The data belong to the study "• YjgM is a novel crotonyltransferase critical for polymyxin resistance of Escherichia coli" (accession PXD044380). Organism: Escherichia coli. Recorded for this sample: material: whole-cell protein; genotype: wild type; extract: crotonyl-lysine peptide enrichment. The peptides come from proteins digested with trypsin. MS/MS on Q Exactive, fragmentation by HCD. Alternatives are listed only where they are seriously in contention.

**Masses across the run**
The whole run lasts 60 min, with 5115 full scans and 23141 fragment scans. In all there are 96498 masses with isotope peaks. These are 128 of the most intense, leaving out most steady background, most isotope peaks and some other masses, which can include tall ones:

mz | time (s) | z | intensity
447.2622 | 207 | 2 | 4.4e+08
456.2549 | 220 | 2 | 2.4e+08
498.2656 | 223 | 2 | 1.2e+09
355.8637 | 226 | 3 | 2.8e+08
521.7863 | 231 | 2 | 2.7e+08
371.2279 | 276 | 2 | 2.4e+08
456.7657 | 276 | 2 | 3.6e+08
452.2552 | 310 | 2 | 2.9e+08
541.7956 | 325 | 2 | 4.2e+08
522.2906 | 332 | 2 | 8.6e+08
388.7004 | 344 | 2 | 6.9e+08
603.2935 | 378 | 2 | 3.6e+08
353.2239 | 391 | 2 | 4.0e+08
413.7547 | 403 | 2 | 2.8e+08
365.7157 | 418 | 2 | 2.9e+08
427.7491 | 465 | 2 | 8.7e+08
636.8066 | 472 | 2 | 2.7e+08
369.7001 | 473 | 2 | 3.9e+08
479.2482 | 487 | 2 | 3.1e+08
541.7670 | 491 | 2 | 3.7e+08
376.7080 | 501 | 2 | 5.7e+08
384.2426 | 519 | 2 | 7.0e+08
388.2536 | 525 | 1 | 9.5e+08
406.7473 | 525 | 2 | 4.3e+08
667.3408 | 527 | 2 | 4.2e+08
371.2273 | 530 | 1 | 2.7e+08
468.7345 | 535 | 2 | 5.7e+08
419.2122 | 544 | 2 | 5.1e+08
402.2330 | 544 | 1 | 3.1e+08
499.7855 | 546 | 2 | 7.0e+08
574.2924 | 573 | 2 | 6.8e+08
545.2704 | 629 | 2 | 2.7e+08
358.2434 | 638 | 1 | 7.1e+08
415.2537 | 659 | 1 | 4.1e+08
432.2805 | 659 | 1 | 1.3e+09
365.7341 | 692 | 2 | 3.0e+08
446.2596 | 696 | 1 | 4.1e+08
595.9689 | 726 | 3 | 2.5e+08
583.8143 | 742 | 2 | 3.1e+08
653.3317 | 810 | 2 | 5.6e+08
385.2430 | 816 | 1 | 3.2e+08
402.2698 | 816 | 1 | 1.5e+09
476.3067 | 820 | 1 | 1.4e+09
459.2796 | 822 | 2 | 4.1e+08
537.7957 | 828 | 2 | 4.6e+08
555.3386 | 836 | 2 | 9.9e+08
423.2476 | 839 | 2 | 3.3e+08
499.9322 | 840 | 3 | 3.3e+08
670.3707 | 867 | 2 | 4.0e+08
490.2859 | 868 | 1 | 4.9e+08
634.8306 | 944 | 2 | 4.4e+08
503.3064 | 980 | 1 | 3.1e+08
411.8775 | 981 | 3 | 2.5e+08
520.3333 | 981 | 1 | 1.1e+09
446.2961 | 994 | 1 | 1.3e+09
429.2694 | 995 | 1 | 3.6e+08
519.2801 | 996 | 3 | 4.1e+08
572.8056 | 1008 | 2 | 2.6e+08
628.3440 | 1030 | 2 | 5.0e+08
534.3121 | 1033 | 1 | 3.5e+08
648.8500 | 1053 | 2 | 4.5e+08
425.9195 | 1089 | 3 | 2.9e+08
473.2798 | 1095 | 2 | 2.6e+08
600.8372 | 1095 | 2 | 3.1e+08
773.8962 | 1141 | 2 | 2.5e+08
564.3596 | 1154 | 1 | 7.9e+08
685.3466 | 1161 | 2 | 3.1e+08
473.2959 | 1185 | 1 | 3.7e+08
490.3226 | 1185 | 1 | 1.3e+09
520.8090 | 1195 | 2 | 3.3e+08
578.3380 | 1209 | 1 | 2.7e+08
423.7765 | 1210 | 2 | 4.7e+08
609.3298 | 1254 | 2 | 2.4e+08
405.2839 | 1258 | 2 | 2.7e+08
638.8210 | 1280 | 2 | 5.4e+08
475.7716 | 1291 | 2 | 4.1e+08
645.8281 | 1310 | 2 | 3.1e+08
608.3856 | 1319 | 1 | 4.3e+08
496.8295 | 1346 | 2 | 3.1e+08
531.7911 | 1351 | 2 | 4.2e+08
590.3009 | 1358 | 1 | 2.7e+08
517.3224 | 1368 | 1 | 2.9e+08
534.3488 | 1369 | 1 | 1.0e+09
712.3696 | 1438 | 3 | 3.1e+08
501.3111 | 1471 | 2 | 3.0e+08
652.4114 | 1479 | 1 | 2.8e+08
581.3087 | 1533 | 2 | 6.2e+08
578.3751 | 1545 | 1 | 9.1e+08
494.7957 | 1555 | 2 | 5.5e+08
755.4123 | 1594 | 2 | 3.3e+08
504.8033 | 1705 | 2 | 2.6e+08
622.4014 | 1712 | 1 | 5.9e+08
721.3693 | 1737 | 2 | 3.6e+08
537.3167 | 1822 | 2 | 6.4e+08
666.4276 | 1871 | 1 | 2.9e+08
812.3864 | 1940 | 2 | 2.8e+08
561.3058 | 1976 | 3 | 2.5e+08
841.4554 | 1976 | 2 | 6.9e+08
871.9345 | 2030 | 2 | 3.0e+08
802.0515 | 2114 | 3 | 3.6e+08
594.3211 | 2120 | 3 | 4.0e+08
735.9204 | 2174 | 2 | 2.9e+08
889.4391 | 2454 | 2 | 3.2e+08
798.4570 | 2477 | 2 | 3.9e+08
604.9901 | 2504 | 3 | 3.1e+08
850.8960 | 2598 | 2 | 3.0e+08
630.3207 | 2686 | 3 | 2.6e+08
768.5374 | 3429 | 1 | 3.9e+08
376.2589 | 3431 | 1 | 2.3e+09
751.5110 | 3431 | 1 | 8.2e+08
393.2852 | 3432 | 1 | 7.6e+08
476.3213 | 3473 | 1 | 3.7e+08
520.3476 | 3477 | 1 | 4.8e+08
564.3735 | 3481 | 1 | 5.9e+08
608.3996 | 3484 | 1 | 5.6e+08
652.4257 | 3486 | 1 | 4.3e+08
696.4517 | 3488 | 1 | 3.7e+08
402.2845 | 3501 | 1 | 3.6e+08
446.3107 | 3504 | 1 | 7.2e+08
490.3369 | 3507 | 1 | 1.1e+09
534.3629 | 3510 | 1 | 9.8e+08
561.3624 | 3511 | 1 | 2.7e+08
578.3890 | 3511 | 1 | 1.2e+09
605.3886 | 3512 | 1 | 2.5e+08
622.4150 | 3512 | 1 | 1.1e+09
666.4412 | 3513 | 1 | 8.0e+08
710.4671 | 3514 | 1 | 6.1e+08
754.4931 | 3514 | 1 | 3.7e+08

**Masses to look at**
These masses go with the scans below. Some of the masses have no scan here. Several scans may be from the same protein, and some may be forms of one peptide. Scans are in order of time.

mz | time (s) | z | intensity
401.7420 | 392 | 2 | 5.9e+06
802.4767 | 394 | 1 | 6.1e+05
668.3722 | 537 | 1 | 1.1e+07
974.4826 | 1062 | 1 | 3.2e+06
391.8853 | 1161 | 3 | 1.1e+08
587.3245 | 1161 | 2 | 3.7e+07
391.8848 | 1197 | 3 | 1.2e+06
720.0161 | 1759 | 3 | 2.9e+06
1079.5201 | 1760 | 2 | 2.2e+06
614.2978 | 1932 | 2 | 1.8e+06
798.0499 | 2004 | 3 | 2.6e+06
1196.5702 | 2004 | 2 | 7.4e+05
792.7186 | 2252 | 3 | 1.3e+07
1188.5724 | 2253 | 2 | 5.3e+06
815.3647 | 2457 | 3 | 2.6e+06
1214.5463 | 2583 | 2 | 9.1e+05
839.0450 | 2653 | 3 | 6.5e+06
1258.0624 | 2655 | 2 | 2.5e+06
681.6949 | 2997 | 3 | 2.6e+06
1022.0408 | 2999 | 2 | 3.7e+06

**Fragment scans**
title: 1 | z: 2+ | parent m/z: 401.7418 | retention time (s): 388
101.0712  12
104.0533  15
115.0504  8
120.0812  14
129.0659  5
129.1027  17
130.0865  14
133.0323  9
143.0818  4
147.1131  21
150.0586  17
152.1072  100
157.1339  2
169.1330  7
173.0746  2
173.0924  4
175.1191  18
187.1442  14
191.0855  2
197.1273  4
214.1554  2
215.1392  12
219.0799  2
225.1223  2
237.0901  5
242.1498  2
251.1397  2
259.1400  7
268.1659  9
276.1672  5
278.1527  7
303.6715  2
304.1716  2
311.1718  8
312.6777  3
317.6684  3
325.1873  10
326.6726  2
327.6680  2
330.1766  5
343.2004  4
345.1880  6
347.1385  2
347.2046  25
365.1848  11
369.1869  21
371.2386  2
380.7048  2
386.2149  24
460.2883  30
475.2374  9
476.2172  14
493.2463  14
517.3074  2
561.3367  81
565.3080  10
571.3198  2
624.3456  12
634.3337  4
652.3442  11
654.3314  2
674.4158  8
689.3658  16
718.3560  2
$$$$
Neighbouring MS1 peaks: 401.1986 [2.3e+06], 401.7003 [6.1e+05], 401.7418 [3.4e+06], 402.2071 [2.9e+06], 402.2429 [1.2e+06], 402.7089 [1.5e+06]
ID: GAITIATR, 99%
Protein: Pyruvate dehydrogenase E1 component (aceE, P0AFG9)
Labelled peaks: a2 101.07 | b2 129.07 | y1 175.12 | a3 214.16 | b3 242.15 | y2-NH3 259.14 | y2 276.17 | b4-H2O 325.19 | y3-NH3 330.18 | b4 343.20 | y3 347.20 | y4 460.29 | y5 561.34 | y6 674.42

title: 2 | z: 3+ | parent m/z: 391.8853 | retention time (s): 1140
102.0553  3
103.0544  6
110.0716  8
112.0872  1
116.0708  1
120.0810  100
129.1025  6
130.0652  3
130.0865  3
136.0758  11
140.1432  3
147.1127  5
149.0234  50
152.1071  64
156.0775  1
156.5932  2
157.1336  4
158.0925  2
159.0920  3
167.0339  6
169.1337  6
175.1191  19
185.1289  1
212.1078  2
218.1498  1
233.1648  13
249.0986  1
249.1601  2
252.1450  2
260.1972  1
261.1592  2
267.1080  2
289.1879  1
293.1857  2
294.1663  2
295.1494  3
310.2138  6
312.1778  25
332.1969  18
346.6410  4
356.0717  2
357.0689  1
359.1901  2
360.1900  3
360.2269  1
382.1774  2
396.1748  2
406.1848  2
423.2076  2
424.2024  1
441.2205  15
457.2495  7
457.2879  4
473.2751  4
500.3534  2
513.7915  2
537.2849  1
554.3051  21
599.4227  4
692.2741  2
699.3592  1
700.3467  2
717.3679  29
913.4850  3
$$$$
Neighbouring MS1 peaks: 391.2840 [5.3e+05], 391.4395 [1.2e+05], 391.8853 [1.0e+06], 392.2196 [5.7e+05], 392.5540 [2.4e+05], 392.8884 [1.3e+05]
ID: FLK(+68.03)YLEHR, 99%
Protein: Pyruvate dehydrogenase E1 component (aceE, P0AFG9)
Labelled peaks: imm E 102.06 | imm H 110.07 | imm R-NH3 112.09 | imm F 120.08 | imm Y 136.08 | y2^2 156.59 | y1-NH3 158.09 | y1 175.12 | y3-H2O^2 212.11 | a2 233.16 | int. EH-H2O 249.10 | b2 261.16 | int. EH 267.11 | y2-H2O 294.17 | y2-NH3 295.15 | int. LK(+68.03) 310.21 | y2 312.18 | int. K(+68.03)Y-CO 332.20 | y5^2 359.19 | int. K(+68.03)Y 360.19 | y3-H2O 423.21 | y3 441.22 | y6^2 457.25 | int. LK(+68.03)Y 473.28 | y7^2 513.79 | y4-NH3 537.28 | y4 554.31 | y5-H2O 699.36 | y5-NH3 700.35 | y5 717.37 | y6 913.49

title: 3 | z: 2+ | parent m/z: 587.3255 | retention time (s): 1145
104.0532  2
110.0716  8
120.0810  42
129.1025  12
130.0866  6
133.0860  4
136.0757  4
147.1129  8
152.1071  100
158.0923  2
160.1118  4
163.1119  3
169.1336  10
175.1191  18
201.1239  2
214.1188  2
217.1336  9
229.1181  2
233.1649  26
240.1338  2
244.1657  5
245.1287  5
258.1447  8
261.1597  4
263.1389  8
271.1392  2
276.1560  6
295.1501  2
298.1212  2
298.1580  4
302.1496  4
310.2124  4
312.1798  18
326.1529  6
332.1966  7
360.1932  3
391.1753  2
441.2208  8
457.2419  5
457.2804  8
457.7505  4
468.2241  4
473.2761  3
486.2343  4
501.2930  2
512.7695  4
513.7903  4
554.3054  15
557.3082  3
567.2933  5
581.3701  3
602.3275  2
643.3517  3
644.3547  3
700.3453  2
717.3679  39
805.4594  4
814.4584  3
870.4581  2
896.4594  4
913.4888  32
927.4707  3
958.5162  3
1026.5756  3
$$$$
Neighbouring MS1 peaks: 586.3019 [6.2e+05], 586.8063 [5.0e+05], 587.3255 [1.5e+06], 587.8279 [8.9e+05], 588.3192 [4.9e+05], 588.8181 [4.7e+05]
The same neutral mass as scan 2, in a different charge state and at about the same time. Shared peaks include that scan's b2, y1, y2, y3, y4, y5, y6 and y7^2.
ID: FLK(+68.03)YLEHR, 99%
Protein: Pyruvate dehydrogenase E1 component (aceE, P0AFG9)
Labelled peaks: imm H 110.07 | imm F 120.08 | imm Y 136.08 | y1-NH3 158.09 | y1 175.12 | a2 233.16 | b2 261.16 | y2-NH3 295.15 | int. LK(+68.03) 310.21 | y2 312.18 | int. K(+68.03)Y-CO 332.20 | int. K(+68.03)Y 360.19 | y3 441.22 | b3 457.28 | int. LK(+68.03)Y 473.28 | y7^2 513.79 | y4 554.31 | y5-NH3 700.35 | y5 717.37 | y6-NH3 896.46 | y6 913.49 | y7 1026.58

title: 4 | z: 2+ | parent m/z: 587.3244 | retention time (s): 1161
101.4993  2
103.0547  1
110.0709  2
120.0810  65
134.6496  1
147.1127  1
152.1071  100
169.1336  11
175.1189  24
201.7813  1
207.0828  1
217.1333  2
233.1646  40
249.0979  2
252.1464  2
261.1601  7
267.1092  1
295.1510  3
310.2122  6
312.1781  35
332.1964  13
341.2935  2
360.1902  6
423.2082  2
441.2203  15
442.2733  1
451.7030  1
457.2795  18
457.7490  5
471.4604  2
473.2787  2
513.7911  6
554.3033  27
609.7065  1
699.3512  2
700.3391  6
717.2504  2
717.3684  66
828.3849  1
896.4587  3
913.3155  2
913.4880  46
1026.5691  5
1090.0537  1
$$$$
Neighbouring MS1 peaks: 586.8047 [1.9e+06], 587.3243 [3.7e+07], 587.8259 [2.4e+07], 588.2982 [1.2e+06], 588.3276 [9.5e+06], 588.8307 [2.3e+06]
The same neutral mass as scan 2, in a different charge state and at about the same time. Shared peaks include scan 2's b2, y1, y2, y3, y4, y5, y6 and y7^2.
ID: FLK(+68.03)YLEHR, 99%
Protein: Pyruvate dehydrogenase E1 component (aceE, P0AFG9)
Labelled peaks: imm H 110.07 | imm F 120.08 | y1 175.12 | a2 233.16 | int. EH-H2O 249.10 | b2 261.16 | int. EH 267.11 | y2-NH3 295.15 | int. LK(+68.03) 310.21 | y2 312.18 | int. K(+68.03)Y-CO 332.20 | int. K(+68.03)Y 360.19 | y3-H2O 423.21 | y3 441.22 | b3 457.28 | int. LK(+68.03)Y 473.28 | y7^2 513.79 | y4 554.30 | y5-H2O 699.35 | y5-NH3 700.34 | y5 717.37 | y6-NH3 896.46 | y6 913.49 | y7 1026.57

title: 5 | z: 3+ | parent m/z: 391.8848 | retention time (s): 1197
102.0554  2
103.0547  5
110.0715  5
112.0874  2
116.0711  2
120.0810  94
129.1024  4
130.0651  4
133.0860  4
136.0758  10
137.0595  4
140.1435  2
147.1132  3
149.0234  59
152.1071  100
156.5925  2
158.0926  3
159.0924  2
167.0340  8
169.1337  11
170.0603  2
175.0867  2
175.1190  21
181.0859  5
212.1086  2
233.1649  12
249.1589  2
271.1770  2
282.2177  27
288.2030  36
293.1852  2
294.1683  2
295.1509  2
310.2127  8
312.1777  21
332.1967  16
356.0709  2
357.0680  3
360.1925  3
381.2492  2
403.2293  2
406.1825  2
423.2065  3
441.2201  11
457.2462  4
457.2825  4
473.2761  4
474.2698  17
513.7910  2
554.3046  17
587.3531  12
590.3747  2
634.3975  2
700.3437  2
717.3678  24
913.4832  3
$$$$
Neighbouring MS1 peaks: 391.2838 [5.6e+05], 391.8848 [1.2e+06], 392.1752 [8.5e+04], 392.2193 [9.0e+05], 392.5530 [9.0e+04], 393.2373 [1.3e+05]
The same precursor as scan 2. Recurring here: that scan's y2, y2^2, y3, y4, y5, y6, y6^2 and y7^2.
ID: FLK(+68.03)YLEHR, 99%
Protein: Pyruvate dehydrogenase E1 component (aceE, P0AFG9)
Labelled peaks: imm E 102.06 | imm H 110.07 | imm R-NH3 112.09 | imm F 120.08 | imm Y 136.08 | y2^2 156.59 | y1-NH3 158.09 | y1 175.12 | y3-H2O^2 212.11 | a2 233.16 | y2-H2O 294.17 | y2-NH3 295.15 | y2 312.18 | y3-H2O 423.21 | y3 441.22 | y6^2 457.25 | b3 457.28 | int. LK(+68.03)Y 473.28 | y7^2 513.79 | y4 554.30 | y5-NH3 700.34 | y5 717.37 | y6 913.48

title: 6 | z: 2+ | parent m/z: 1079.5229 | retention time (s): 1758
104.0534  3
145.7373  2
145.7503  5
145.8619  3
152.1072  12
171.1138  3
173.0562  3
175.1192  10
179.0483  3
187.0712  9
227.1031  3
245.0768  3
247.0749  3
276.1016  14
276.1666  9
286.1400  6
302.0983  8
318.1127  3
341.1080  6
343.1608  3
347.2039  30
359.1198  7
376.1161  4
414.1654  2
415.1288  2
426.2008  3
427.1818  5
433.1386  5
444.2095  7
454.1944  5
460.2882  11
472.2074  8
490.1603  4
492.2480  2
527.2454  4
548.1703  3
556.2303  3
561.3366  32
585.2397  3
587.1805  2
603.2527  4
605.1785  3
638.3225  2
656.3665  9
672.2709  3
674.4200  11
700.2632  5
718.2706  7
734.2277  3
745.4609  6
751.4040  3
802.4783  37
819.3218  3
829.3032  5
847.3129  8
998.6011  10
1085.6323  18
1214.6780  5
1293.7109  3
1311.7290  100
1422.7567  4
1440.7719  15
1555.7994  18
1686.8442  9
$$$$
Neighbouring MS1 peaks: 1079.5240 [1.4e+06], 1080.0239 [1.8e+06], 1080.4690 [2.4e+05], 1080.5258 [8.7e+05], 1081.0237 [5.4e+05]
Compared with scan 1, the neutral mass is about 1355.56 Da heavier. The peaks in common include scan 1's y1, y2, y3, y4, y5 and y6.
ID: LGDGEMDEPESK(+68.03)GAITIATR, 90%
Protein: Pyruvate dehydrogenase E1 component (aceE, P0AFG9)
Labelled peaks: imm M 104.05 | b2 171.11 | int. GD 173.06 | y1 175.12 | int. GE 187.07 | int. EP 227.10 | int. DE 245.08 | int. MD 247.07 | y2 276.17 | b3 286.14 | int. DGE 302.10 | int. GEM 318.11 | b4 343.16 | y3 347.20 | int. GDGE 359.12 | int. EMD 376.12 | int. DGEM 433.14 | a5 444.21 | b5-H2O 454.19 | y4 460.29 | b5 472.21 | y5 561.34 | b6-H2O 585.24 | y12^2 656.37 | y6 674.42 | b7-H2O 700.26 | b7 718.27 | y7 745.46 | y8 802.48 | a8 819.32 | b8-H2O 829.30 | b8 847.31 | y9 998.60 | y10 1085.63 | y11 1214.68 | y12-H2O 1293.71 | y12 1311.73 | y13-H2O 1422.76 | y13 1440.77 | y14 1555.80 | y15 1686.84

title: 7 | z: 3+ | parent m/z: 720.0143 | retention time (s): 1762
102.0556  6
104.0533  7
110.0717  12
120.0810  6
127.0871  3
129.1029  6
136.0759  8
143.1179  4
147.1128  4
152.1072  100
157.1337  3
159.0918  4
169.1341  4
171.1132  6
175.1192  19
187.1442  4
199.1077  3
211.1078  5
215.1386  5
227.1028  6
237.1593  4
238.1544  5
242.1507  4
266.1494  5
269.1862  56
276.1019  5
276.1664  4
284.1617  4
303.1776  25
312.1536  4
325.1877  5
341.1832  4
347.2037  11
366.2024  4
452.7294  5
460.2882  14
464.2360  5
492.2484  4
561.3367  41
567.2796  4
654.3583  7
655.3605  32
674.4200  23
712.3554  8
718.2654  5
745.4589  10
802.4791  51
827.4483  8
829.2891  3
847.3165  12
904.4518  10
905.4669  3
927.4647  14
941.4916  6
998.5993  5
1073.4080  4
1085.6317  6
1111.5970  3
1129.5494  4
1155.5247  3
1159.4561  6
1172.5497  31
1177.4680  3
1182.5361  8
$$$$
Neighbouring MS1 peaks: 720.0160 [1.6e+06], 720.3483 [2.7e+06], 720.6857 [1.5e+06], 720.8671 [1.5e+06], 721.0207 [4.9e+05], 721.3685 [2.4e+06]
Same neutral mass as scan 6, in a different charge state and at about the same time. Shared peaks include scan 6's y3, y4, y5, y6, y7, y8, y9 and y10.
ID: LGDGEMDEPESK(+68.03)GAITIATR, 90%
Protein: Pyruvate dehydrogenase E1 component (aceE, P0AFG9)
Labelled peaks: imm E 102.06 | imm M 104.05 | a2 143.12 | b2 171.11 | y1 175.12 | int. GAI 242.15 | y2 276.17 | int. K(+68.03)GA 325.19 | int. SK(+68.03)G 341.18 | y3 347.20 | y4 460.29 | y5 561.34 | int. PESK(+68.03)G 567.28 | y6 674.42 | b7 718.27 | y7 745.46 | y8 802.48 | b8 847.32 | y9 998.60 | b10 1073.41 | y10 1085.63

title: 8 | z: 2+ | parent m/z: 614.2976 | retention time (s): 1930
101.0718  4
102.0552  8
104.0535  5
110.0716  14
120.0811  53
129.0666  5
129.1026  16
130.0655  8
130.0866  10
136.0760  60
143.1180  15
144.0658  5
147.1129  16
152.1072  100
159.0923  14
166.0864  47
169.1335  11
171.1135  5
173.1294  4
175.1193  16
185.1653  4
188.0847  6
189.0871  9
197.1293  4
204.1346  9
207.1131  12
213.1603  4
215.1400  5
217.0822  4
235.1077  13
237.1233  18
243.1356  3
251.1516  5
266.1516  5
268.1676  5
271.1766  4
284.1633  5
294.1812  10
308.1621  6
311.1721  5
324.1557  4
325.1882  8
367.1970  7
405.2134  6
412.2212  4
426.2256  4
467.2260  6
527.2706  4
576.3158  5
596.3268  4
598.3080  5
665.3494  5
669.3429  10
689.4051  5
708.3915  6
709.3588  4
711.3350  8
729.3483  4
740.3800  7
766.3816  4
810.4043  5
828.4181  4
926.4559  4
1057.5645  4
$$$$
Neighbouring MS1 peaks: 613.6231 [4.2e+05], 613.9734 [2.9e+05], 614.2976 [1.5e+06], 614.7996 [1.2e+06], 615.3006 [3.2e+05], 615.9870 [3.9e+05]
ID: DTSK(+68.03)QTVYAF, 90%
Protein: Pyruvate dehydrogenase E1 component (aceE, P0AFG9)
Labelled peaks: imm Q 101.07 | imm F 120.08 | imm Y 136.08 | y1 166.09 | a2 189.09 | b2 217.08 | y2 237.12 | int. SK(+68.03)Q 412.22 | b6-H2O 711.34 | b6 729.35 | b7-H2O 810.40 | b7 828.42

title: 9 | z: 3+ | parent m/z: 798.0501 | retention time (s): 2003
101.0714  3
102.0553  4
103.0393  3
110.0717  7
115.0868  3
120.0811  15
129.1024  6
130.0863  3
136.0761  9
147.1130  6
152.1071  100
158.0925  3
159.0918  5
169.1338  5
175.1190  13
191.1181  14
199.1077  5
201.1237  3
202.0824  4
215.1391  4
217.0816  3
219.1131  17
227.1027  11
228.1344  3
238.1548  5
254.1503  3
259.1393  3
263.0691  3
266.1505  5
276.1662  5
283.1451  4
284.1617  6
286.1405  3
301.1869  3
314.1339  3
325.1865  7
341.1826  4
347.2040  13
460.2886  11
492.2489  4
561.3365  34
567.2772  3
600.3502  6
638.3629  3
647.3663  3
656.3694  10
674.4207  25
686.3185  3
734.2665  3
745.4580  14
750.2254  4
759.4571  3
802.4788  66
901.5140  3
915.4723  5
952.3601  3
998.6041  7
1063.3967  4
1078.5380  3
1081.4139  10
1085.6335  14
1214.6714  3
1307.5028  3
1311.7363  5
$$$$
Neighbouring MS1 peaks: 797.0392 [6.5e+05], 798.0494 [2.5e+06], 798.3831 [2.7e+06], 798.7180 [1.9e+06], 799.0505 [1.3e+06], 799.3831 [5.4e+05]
Against scan 6, the neutral mass is about 234.10 Da heavier. Recurring here: scan 6's y6, y7, y8, y9, y10, y11, y12 and y12^2. Shifted by that mass: scan 6's b8 to 1081.41 (b10 here).
ID: AFLGDGEM(+15.99)DEPESK(+68.03)GAITIATR, 90%
Protein: Pyruvate dehydrogenase E1 component (aceE, P0AFG9)
Labelled peaks: imm E 102.06 | imm F 120.08 | y1-NH3 158.09 | y1 175.12 | a2 191.12 | int. EP-CO 199.11 | int. IT 215.14 | int. ES 217.08 | b2 219.11 | int. EP 227.10 | int. K(+68.03)G 254.15 | y2-NH3 259.14 | int. M(+15.99)D 263.07 | int. SK(+68.03)-H2O 266.15 | y2 276.17 | int. SK(+68.03) 284.16 | int. LGD 286.14 | int. PES 314.13 | int. K(+68.03)GA 325.19 | int. SK(+68.03)G 341.18 | y3 347.20 | y4 460.29 | y5 561.34 | int. PESK(+68.03)G 567.28 | y12-H2O^2 647.37 | y12^2 656.37 | y6 674.42 | y7 745.46 | y8 802.48 | y9 998.60 | b10-H2O 1063.40 | b10 1081.41 | y10 1085.63 | y11 1214.67 | b12 1307.50 | y12 1311.74

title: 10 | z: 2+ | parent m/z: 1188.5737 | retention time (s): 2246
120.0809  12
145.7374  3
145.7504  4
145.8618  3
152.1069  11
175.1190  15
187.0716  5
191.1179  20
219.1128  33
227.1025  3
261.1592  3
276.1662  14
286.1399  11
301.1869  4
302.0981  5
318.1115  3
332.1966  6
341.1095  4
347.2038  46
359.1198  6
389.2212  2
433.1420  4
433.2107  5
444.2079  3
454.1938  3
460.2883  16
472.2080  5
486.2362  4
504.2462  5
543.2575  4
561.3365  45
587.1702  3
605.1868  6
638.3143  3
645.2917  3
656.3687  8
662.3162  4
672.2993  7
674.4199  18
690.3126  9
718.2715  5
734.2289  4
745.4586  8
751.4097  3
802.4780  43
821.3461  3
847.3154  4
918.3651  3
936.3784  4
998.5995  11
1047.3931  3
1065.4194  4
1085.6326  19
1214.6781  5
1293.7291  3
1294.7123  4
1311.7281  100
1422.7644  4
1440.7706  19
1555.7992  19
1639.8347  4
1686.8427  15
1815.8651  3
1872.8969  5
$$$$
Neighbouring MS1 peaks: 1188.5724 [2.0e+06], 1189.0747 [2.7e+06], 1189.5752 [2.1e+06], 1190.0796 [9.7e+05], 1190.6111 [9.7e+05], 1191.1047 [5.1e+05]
Relative to scan 9, this peptide measures about 16.00 Da lighter. Shared peaks include scan 9's y6, y7, y8, y9, y10, y11, y12 and y12^2. Moved by the same mass: scan 9's b10 to 1065.42.
ID: AFLGDGEMDEPESK(+68.03)GAITIATR, 90%
Protein: Pyruvate dehydrogenase E1 component (aceE, P0AFG9)
Labelled peaks: imm F 120.08 | y1 175.12 | int. GE 187.07 | a2 191.12 | b2 219.11 | int. EP 227.10 | int. FL 261.16 | y2 276.17 | int. LGD 286.14 | int. DGE 302.10 | int. GEM 318.11 | b3 332.20 | y3 347.20 | int. GDGE 359.12 | b4 389.22 | int. DGEM 433.14 | int. FLGD 433.21 | y4 460.29 | b5-H2O 486.24 | b5 504.25 | b6-H2O 543.26 | y5 561.34 | int. PESK(+68.03)GA 638.31 | y12^2 656.37 | a7 662.32 | b7-H2O 672.30 | y6 674.42 | b7 690.31 | y7 745.46 | y8 802.48 | b8 821.35 | b9-H2O 918.37 | b9 936.38 | y9 998.60 | b10 1065.42 | y10 1085.63 | y11 1214.68 | y12-H2O 1293.73 | y12-NH3 1294.71 | y12 1311.73 | y13-H2O 1422.76 | y13 1440.77 | y14 1555.80 | y15 1686.84 | y17 1872.90

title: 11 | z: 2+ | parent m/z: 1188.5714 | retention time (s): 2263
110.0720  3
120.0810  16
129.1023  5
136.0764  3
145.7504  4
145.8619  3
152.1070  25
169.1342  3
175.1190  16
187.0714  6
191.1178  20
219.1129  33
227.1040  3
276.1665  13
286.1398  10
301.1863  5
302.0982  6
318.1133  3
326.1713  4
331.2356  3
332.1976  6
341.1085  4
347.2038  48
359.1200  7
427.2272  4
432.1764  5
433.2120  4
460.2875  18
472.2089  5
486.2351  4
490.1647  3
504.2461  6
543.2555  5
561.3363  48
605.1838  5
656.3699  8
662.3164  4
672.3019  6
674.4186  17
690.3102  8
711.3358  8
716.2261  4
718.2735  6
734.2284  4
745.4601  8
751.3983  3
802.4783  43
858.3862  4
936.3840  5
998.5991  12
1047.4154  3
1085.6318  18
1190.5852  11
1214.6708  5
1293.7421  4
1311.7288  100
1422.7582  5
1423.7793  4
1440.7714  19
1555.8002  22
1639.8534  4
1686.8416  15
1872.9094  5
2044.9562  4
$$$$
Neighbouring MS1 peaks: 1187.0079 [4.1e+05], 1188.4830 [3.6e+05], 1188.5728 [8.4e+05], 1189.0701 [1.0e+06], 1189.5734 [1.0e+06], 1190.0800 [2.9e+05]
The same precursor as scan 10 and at about the same time. Recurring here: that scan's y10, y11, y12, y12^2, y13, y14, y15 and y17.
ID: AFLGDGEMDEPESK(+68.03)GAITIATR, 90%
Protein: Pyruvate dehydrogenase E1 component (aceE, P0AFG9)
Labelled peaks: imm F 120.08 | y1 175.12 | int. GE 187.07 | a2 191.12 | b2 219.11 | int. EP 227.10 | y2 276.17 | int. LGD 286.14 | int. DGE 302.10 | int. GEM 318.11 | b3 332.20 | y3 347.20 | int. GDGE 359.12 | int. FLGD 433.21 | y4 460.29 | b5-H2O 486.24 | b5 504.25 | b6-H2O 543.26 | y5 561.34 | y12^2 656.37 | a7 662.32 | b7-H2O 672.30 | y6 674.42 | b7 690.31 | y7 745.46 | y8 802.48 | b9 936.38 | y9 998.60 | b10-H2O 1047.42 | y10 1085.63 | y11 1214.67 | y12 1311.73 | y13-H2O 1422.76 | y13 1440.77 | y14 1555.80 | y15 1686.84 | y17 1872.91 | y19 2044.96

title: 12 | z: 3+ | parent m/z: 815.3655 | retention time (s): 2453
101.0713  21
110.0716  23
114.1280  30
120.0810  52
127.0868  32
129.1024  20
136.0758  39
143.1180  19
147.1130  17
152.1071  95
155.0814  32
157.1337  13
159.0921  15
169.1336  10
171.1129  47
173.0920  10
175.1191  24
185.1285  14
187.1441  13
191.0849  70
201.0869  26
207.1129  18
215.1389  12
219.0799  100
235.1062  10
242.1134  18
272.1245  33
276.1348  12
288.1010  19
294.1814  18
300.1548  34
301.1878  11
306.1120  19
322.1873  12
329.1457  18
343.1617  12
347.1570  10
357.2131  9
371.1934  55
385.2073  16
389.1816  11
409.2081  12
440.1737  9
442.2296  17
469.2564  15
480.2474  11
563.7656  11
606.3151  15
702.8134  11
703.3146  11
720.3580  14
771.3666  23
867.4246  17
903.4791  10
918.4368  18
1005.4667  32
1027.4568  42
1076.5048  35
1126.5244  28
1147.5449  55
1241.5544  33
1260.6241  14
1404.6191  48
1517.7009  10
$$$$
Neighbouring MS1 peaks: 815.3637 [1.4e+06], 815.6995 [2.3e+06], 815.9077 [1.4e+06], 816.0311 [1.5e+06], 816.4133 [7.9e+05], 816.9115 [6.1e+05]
ID: M(+15.99)ASFQSSATIYDVC(+57.02)FNHFFR, 99%
Protein: Pyruvate dehydrogenase E1 component (aceE, P0AFG9)
Labelled peaks: imm Q 101.07 | imm H 110.07 | imm F 120.08 | imm Y 136.08 | b2-CH4SO 155.08 | y1 175.12 | a2 191.08 | b2 219.08 | b3-CH4SO 242.11 | b3-H2O 288.10 | b3 306.11 | y2 322.19 | int. SSAT 347.16 | b4-CH4SO 389.18 | y3 469.26 | y8^2 563.77 | y4 606.32 | y10^2 702.81 | y10^2 iso1 703.31 | y5 720.36 | y6 867.42 | y7 1027.46 | y8 1126.52 | y9 1241.55 | y10 1404.62 | y11 1517.70

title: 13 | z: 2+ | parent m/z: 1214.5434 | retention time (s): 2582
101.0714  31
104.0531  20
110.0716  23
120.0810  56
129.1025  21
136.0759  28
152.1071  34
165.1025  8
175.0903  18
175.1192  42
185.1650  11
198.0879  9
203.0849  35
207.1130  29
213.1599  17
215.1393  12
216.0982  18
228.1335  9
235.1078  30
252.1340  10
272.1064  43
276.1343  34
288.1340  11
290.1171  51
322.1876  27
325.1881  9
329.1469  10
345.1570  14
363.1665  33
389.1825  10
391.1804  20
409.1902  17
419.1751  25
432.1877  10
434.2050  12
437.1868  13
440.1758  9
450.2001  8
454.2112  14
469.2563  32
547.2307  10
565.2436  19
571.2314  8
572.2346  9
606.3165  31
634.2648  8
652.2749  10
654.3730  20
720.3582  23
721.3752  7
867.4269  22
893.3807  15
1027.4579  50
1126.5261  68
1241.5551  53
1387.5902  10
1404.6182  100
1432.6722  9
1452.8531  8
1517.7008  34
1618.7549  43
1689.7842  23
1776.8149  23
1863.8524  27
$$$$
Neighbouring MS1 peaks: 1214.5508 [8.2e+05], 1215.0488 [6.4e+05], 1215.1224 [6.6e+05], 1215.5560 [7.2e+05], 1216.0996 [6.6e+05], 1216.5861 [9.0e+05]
Relative to scan 12, this peptide measures about 16.00 Da lighter. The peaks in common include that scan's y4, y5, y6, y7, y8, y9, y10 and y11. Shifted by that mass: scan 12's b3 to 290.12.
ID: MASFQSSATIYDVC(+57.02)FNHFFR, 99%
Protein: Pyruvate dehydrogenase E1 component (aceE, P0AFG9)
Labelled peaks: imm Q 101.07 | imm M 104.05 | imm H 110.07 | imm F 120.08 | imm Y 136.08 | a2 175.09 | y1 175.12 | int. QS-H2O 198.09 | b2 203.08 | int. SF-CO 207.11 | int. TI 215.14 | int. QS 216.10 | int. SF 235.11 | b3-H2O 272.11 | int. FQ 276.13 | b3 290.12 | y2 322.19 | int. SFQ-H2O 345.16 | int. SFQ 363.17 | a4 409.19 | b4-H2O 419.18 | int. ASFQ 434.21 | b4 437.19 | int. SFQS 450.20 | y3 469.26 | b5-H2O 547.23 | b5 565.24 | y4 606.32 | b6-H2O 634.26 | b6 652.27 | y5 720.36 | y6 867.43 | b9-H2O 893.38 | y7 1027.46 | y8 1126.53 | y9 1241.56 | y10-NH3 1387.59 | y10 1404.62 | y11 1517.70 | y12 1618.75 | y13 1689.78 | y14 1776.81 | y15 1863.85

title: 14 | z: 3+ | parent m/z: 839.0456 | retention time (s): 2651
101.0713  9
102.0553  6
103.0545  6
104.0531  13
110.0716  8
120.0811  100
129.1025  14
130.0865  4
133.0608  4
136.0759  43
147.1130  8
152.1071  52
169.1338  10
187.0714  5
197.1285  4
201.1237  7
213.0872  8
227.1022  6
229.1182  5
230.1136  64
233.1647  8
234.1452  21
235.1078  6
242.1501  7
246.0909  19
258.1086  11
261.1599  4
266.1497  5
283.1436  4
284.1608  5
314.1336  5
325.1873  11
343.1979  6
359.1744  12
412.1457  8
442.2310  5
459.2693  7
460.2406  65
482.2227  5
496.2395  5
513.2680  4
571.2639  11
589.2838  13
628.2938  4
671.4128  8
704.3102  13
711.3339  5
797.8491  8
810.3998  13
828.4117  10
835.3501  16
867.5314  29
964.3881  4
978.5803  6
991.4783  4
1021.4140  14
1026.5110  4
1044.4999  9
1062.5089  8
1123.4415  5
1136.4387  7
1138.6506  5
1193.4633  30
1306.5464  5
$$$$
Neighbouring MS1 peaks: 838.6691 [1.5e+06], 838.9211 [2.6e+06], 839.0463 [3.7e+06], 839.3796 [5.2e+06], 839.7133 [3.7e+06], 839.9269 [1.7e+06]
ID: DTSK(+68.03)QTVYAFLGDGEMDEPESK, 99%
Protein: Pyruvate dehydrogenase E1 component (aceE, P0AFG9)
Labelled peaks: imm Q 101.07 | imm E 102.06 | imm M 104.05 | imm F 120.08 | y1-H2O 129.10 | y1-NH3 130.09 | imm Y 136.08 | y1 147.11 | int. GE 187.07 | int. TV 201.12 | int. EP 227.10 | int. QT 230.11 | int. FL-CO 233.16 | y2 234.15 | int. YA 235.11 | int. FL 261.16 | int. SK(+68.03)-H2O 266.15 | int. SK(+68.03) 284.16 | int. PES 314.13 | int. K(+68.03)Q 325.19 | y4-H2O 442.23 | y4 460.24 | b4-H2O 482.22 | b8^2 496.24 | int. TSK(+68.03)Q 513.27 | y5 589.28 | b5 628.29 | y6 704.31 | b6-H2O 711.33 | b7-H2O 810.40 | b7 828.41 | y7 835.35 | y8 964.39 | b8 991.48 | y9 1021.41 | b9-H2O 1044.50 | b9 1062.51 | y10 1136.44 | y11 1193.46 | y12 1306.55

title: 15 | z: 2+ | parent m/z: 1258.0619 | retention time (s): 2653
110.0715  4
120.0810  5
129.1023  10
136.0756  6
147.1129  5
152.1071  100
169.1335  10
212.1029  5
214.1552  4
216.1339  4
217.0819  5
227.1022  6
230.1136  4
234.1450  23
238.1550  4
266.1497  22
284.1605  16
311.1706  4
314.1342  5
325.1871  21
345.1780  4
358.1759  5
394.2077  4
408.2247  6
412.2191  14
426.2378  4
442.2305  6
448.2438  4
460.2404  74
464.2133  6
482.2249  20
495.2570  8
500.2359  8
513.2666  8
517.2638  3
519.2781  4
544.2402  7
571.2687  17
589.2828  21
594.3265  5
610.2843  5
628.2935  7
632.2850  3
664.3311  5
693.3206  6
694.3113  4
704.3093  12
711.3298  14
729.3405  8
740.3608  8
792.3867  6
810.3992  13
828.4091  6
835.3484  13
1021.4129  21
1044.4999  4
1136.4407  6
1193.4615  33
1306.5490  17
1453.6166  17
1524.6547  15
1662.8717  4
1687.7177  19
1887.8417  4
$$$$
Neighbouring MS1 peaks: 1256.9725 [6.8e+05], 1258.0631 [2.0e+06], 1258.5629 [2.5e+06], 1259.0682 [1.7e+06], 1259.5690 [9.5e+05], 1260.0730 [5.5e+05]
Same neutral mass as scan 14, in a different charge state and at about the same time. Recurring here: scan 14's y4, y5, y6, y7, y9, y10, y11 and y12.
ID: DTSK(+68.03)QTVYAFLGDGEMDEPESK, 99%
Protein: Pyruvate dehydrogenase E1 component (aceE, P0AFG9)
Labelled peaks: imm F 120.08 | y1-H2O 129.10 | imm Y 136.08 | y1 147.11 | int. QT-H2O 212.10 | y2-H2O 216.13 | b2 217.08 | int. EP 227.10 | int. QT 230.11 | y2 234.15 | int. SK(+68.03)-H2O 266.15 | int. SK(+68.03) 284.16 | int. PES 314.13 | int. K(+68.03)Q 325.19 | y3-H2O 345.18 | int. SK(+68.03)Q-H2O 394.21 | int. K(+68.03)QT-H2O 408.22 | int. SK(+68.03)Q 412.22 | int. K(+68.03)QT 426.24 | y4-H2O 442.23 | y4 460.24 | b4-H2O 482.22 | int. YAFL 495.26 | b4 500.24 | int. TSK(+68.03)Q 513.27 | y5-H2O 571.27 | y5 589.28 | b5-H2O 610.28 | b5 628.29 | y6 704.31 | b6-H2O 711.33 | b6 729.34 | b7-H2O 810.40 | b7 828.41 | y7 835.35 | y9 1021.41 | b9-H2O 1044.50 | y10 1136.44 | y11 1193.46 | y12 1306.55 | y13 1453.62 | y14 1524.65 | y15 1687.72 | y17 1887.84

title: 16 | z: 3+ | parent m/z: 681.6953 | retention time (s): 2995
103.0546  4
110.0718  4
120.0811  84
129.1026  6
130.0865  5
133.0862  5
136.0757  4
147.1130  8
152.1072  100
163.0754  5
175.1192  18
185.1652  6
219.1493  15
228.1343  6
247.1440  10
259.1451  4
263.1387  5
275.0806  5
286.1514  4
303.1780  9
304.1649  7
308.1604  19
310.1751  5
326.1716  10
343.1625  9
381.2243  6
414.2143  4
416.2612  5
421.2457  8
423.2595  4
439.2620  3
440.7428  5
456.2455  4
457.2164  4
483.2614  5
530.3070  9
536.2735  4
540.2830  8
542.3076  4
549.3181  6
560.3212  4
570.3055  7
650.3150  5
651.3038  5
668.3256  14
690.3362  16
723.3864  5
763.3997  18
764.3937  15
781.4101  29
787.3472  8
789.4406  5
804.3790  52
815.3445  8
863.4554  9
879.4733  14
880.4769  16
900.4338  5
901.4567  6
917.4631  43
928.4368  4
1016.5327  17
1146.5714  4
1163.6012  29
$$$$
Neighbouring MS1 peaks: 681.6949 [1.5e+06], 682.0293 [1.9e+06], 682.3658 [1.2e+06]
ID: EK(+68.03)LDNLVFVINC(+57.02)NLQR, 99%
Protein: Pyruvate dehydrogenase E1 component (aceE, P0AFG9)
Labelled peaks: imm F 120.08 | y1 175.12 | int. VF-CO 219.15 | int. NL 228.13 | int. VF 247.14 | int. NC(+57.02) 275.08 | y2-NH3 286.15 | y2 303.18 | b2-H2O 308.16 | b2 326.17 | int. LDN 343.16 | y3 416.26 | b3-H2O 421.25 | b7^2 440.74 | int. LDNL 456.25 | y4 530.31 | b4-H2O 536.27 | b5-H2O 650.32 | b5-NH3 651.30 | b5 668.33 | y5 690.34 | b6-H2O 763.40 | b6 781.41 | y6-NH3 787.35 | y6 804.38 | b7-NH3 863.46 | b7 880.48 | y7-NH3 900.43 | y7 917.46 | y8 1016.53 | y9-NH3 1146.57 | y9 1163.60

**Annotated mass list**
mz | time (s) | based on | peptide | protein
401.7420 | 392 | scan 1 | GAITIATR | aceE
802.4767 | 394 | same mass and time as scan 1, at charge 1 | GAITIATR | aceE
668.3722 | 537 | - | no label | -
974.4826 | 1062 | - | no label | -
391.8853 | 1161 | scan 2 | FLK(+68.03)YLEHR | aceE
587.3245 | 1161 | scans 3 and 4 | FLK(+68.03)YLEHR | aceE
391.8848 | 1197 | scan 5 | FLK(+68.03)YLEHR | aceE
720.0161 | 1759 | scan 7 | LGDGEMDEPESK(+68.03)GAITIATR | aceE
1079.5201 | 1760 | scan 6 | LGDGEMDEPESK(+68.03)GAITIATR | aceE
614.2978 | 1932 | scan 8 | DTSK(+68.03)QTVYAF | aceE
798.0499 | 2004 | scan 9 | AFLGDGEM(+15.99)DEPESK(+68.03)GAITIATR | aceE
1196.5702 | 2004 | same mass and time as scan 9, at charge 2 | AFLGDGEM(+15.99)DEPESK(+68.03)GAITIATR | aceE
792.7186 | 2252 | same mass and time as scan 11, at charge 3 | AFLGDGEMDEPESK(+68.03)GAITIATR | aceE
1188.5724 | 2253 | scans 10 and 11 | AFLGDGEMDEPESK(+68.03)GAITIATR | aceE
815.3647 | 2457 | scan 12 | M(+15.99)ASFQSSATIYDVC(+57.02)FNHFFR | aceE
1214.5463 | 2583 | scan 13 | MASFQSSATIYDVC(+57.02)FNHFFR | aceE
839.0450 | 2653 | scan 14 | DTSK(+68.03)QTVYAFLGDGEMDEPESK | aceE
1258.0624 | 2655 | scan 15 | DTSK(+68.03)QTVYAFLGDGEMDEPESK | aceE
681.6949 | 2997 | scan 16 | EK(+68.03)LDNLVFVINC(+57.02)NLQR | aceE
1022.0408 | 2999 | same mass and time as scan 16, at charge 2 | EK(+68.03)LDNLVFVINC(+57.02)NLQR | aceE

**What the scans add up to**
- Scans 1, 2, 3, 4, 5, 6, 7, 8, 9, 10, 11, 12, 13, 14, 15 and 16: 8 peptides of Pyruvate dehydrogenase E1 component (aceE, P0AFG9). These scans cover residues 108-127, 208-215 and 219-264 of its 887 residues.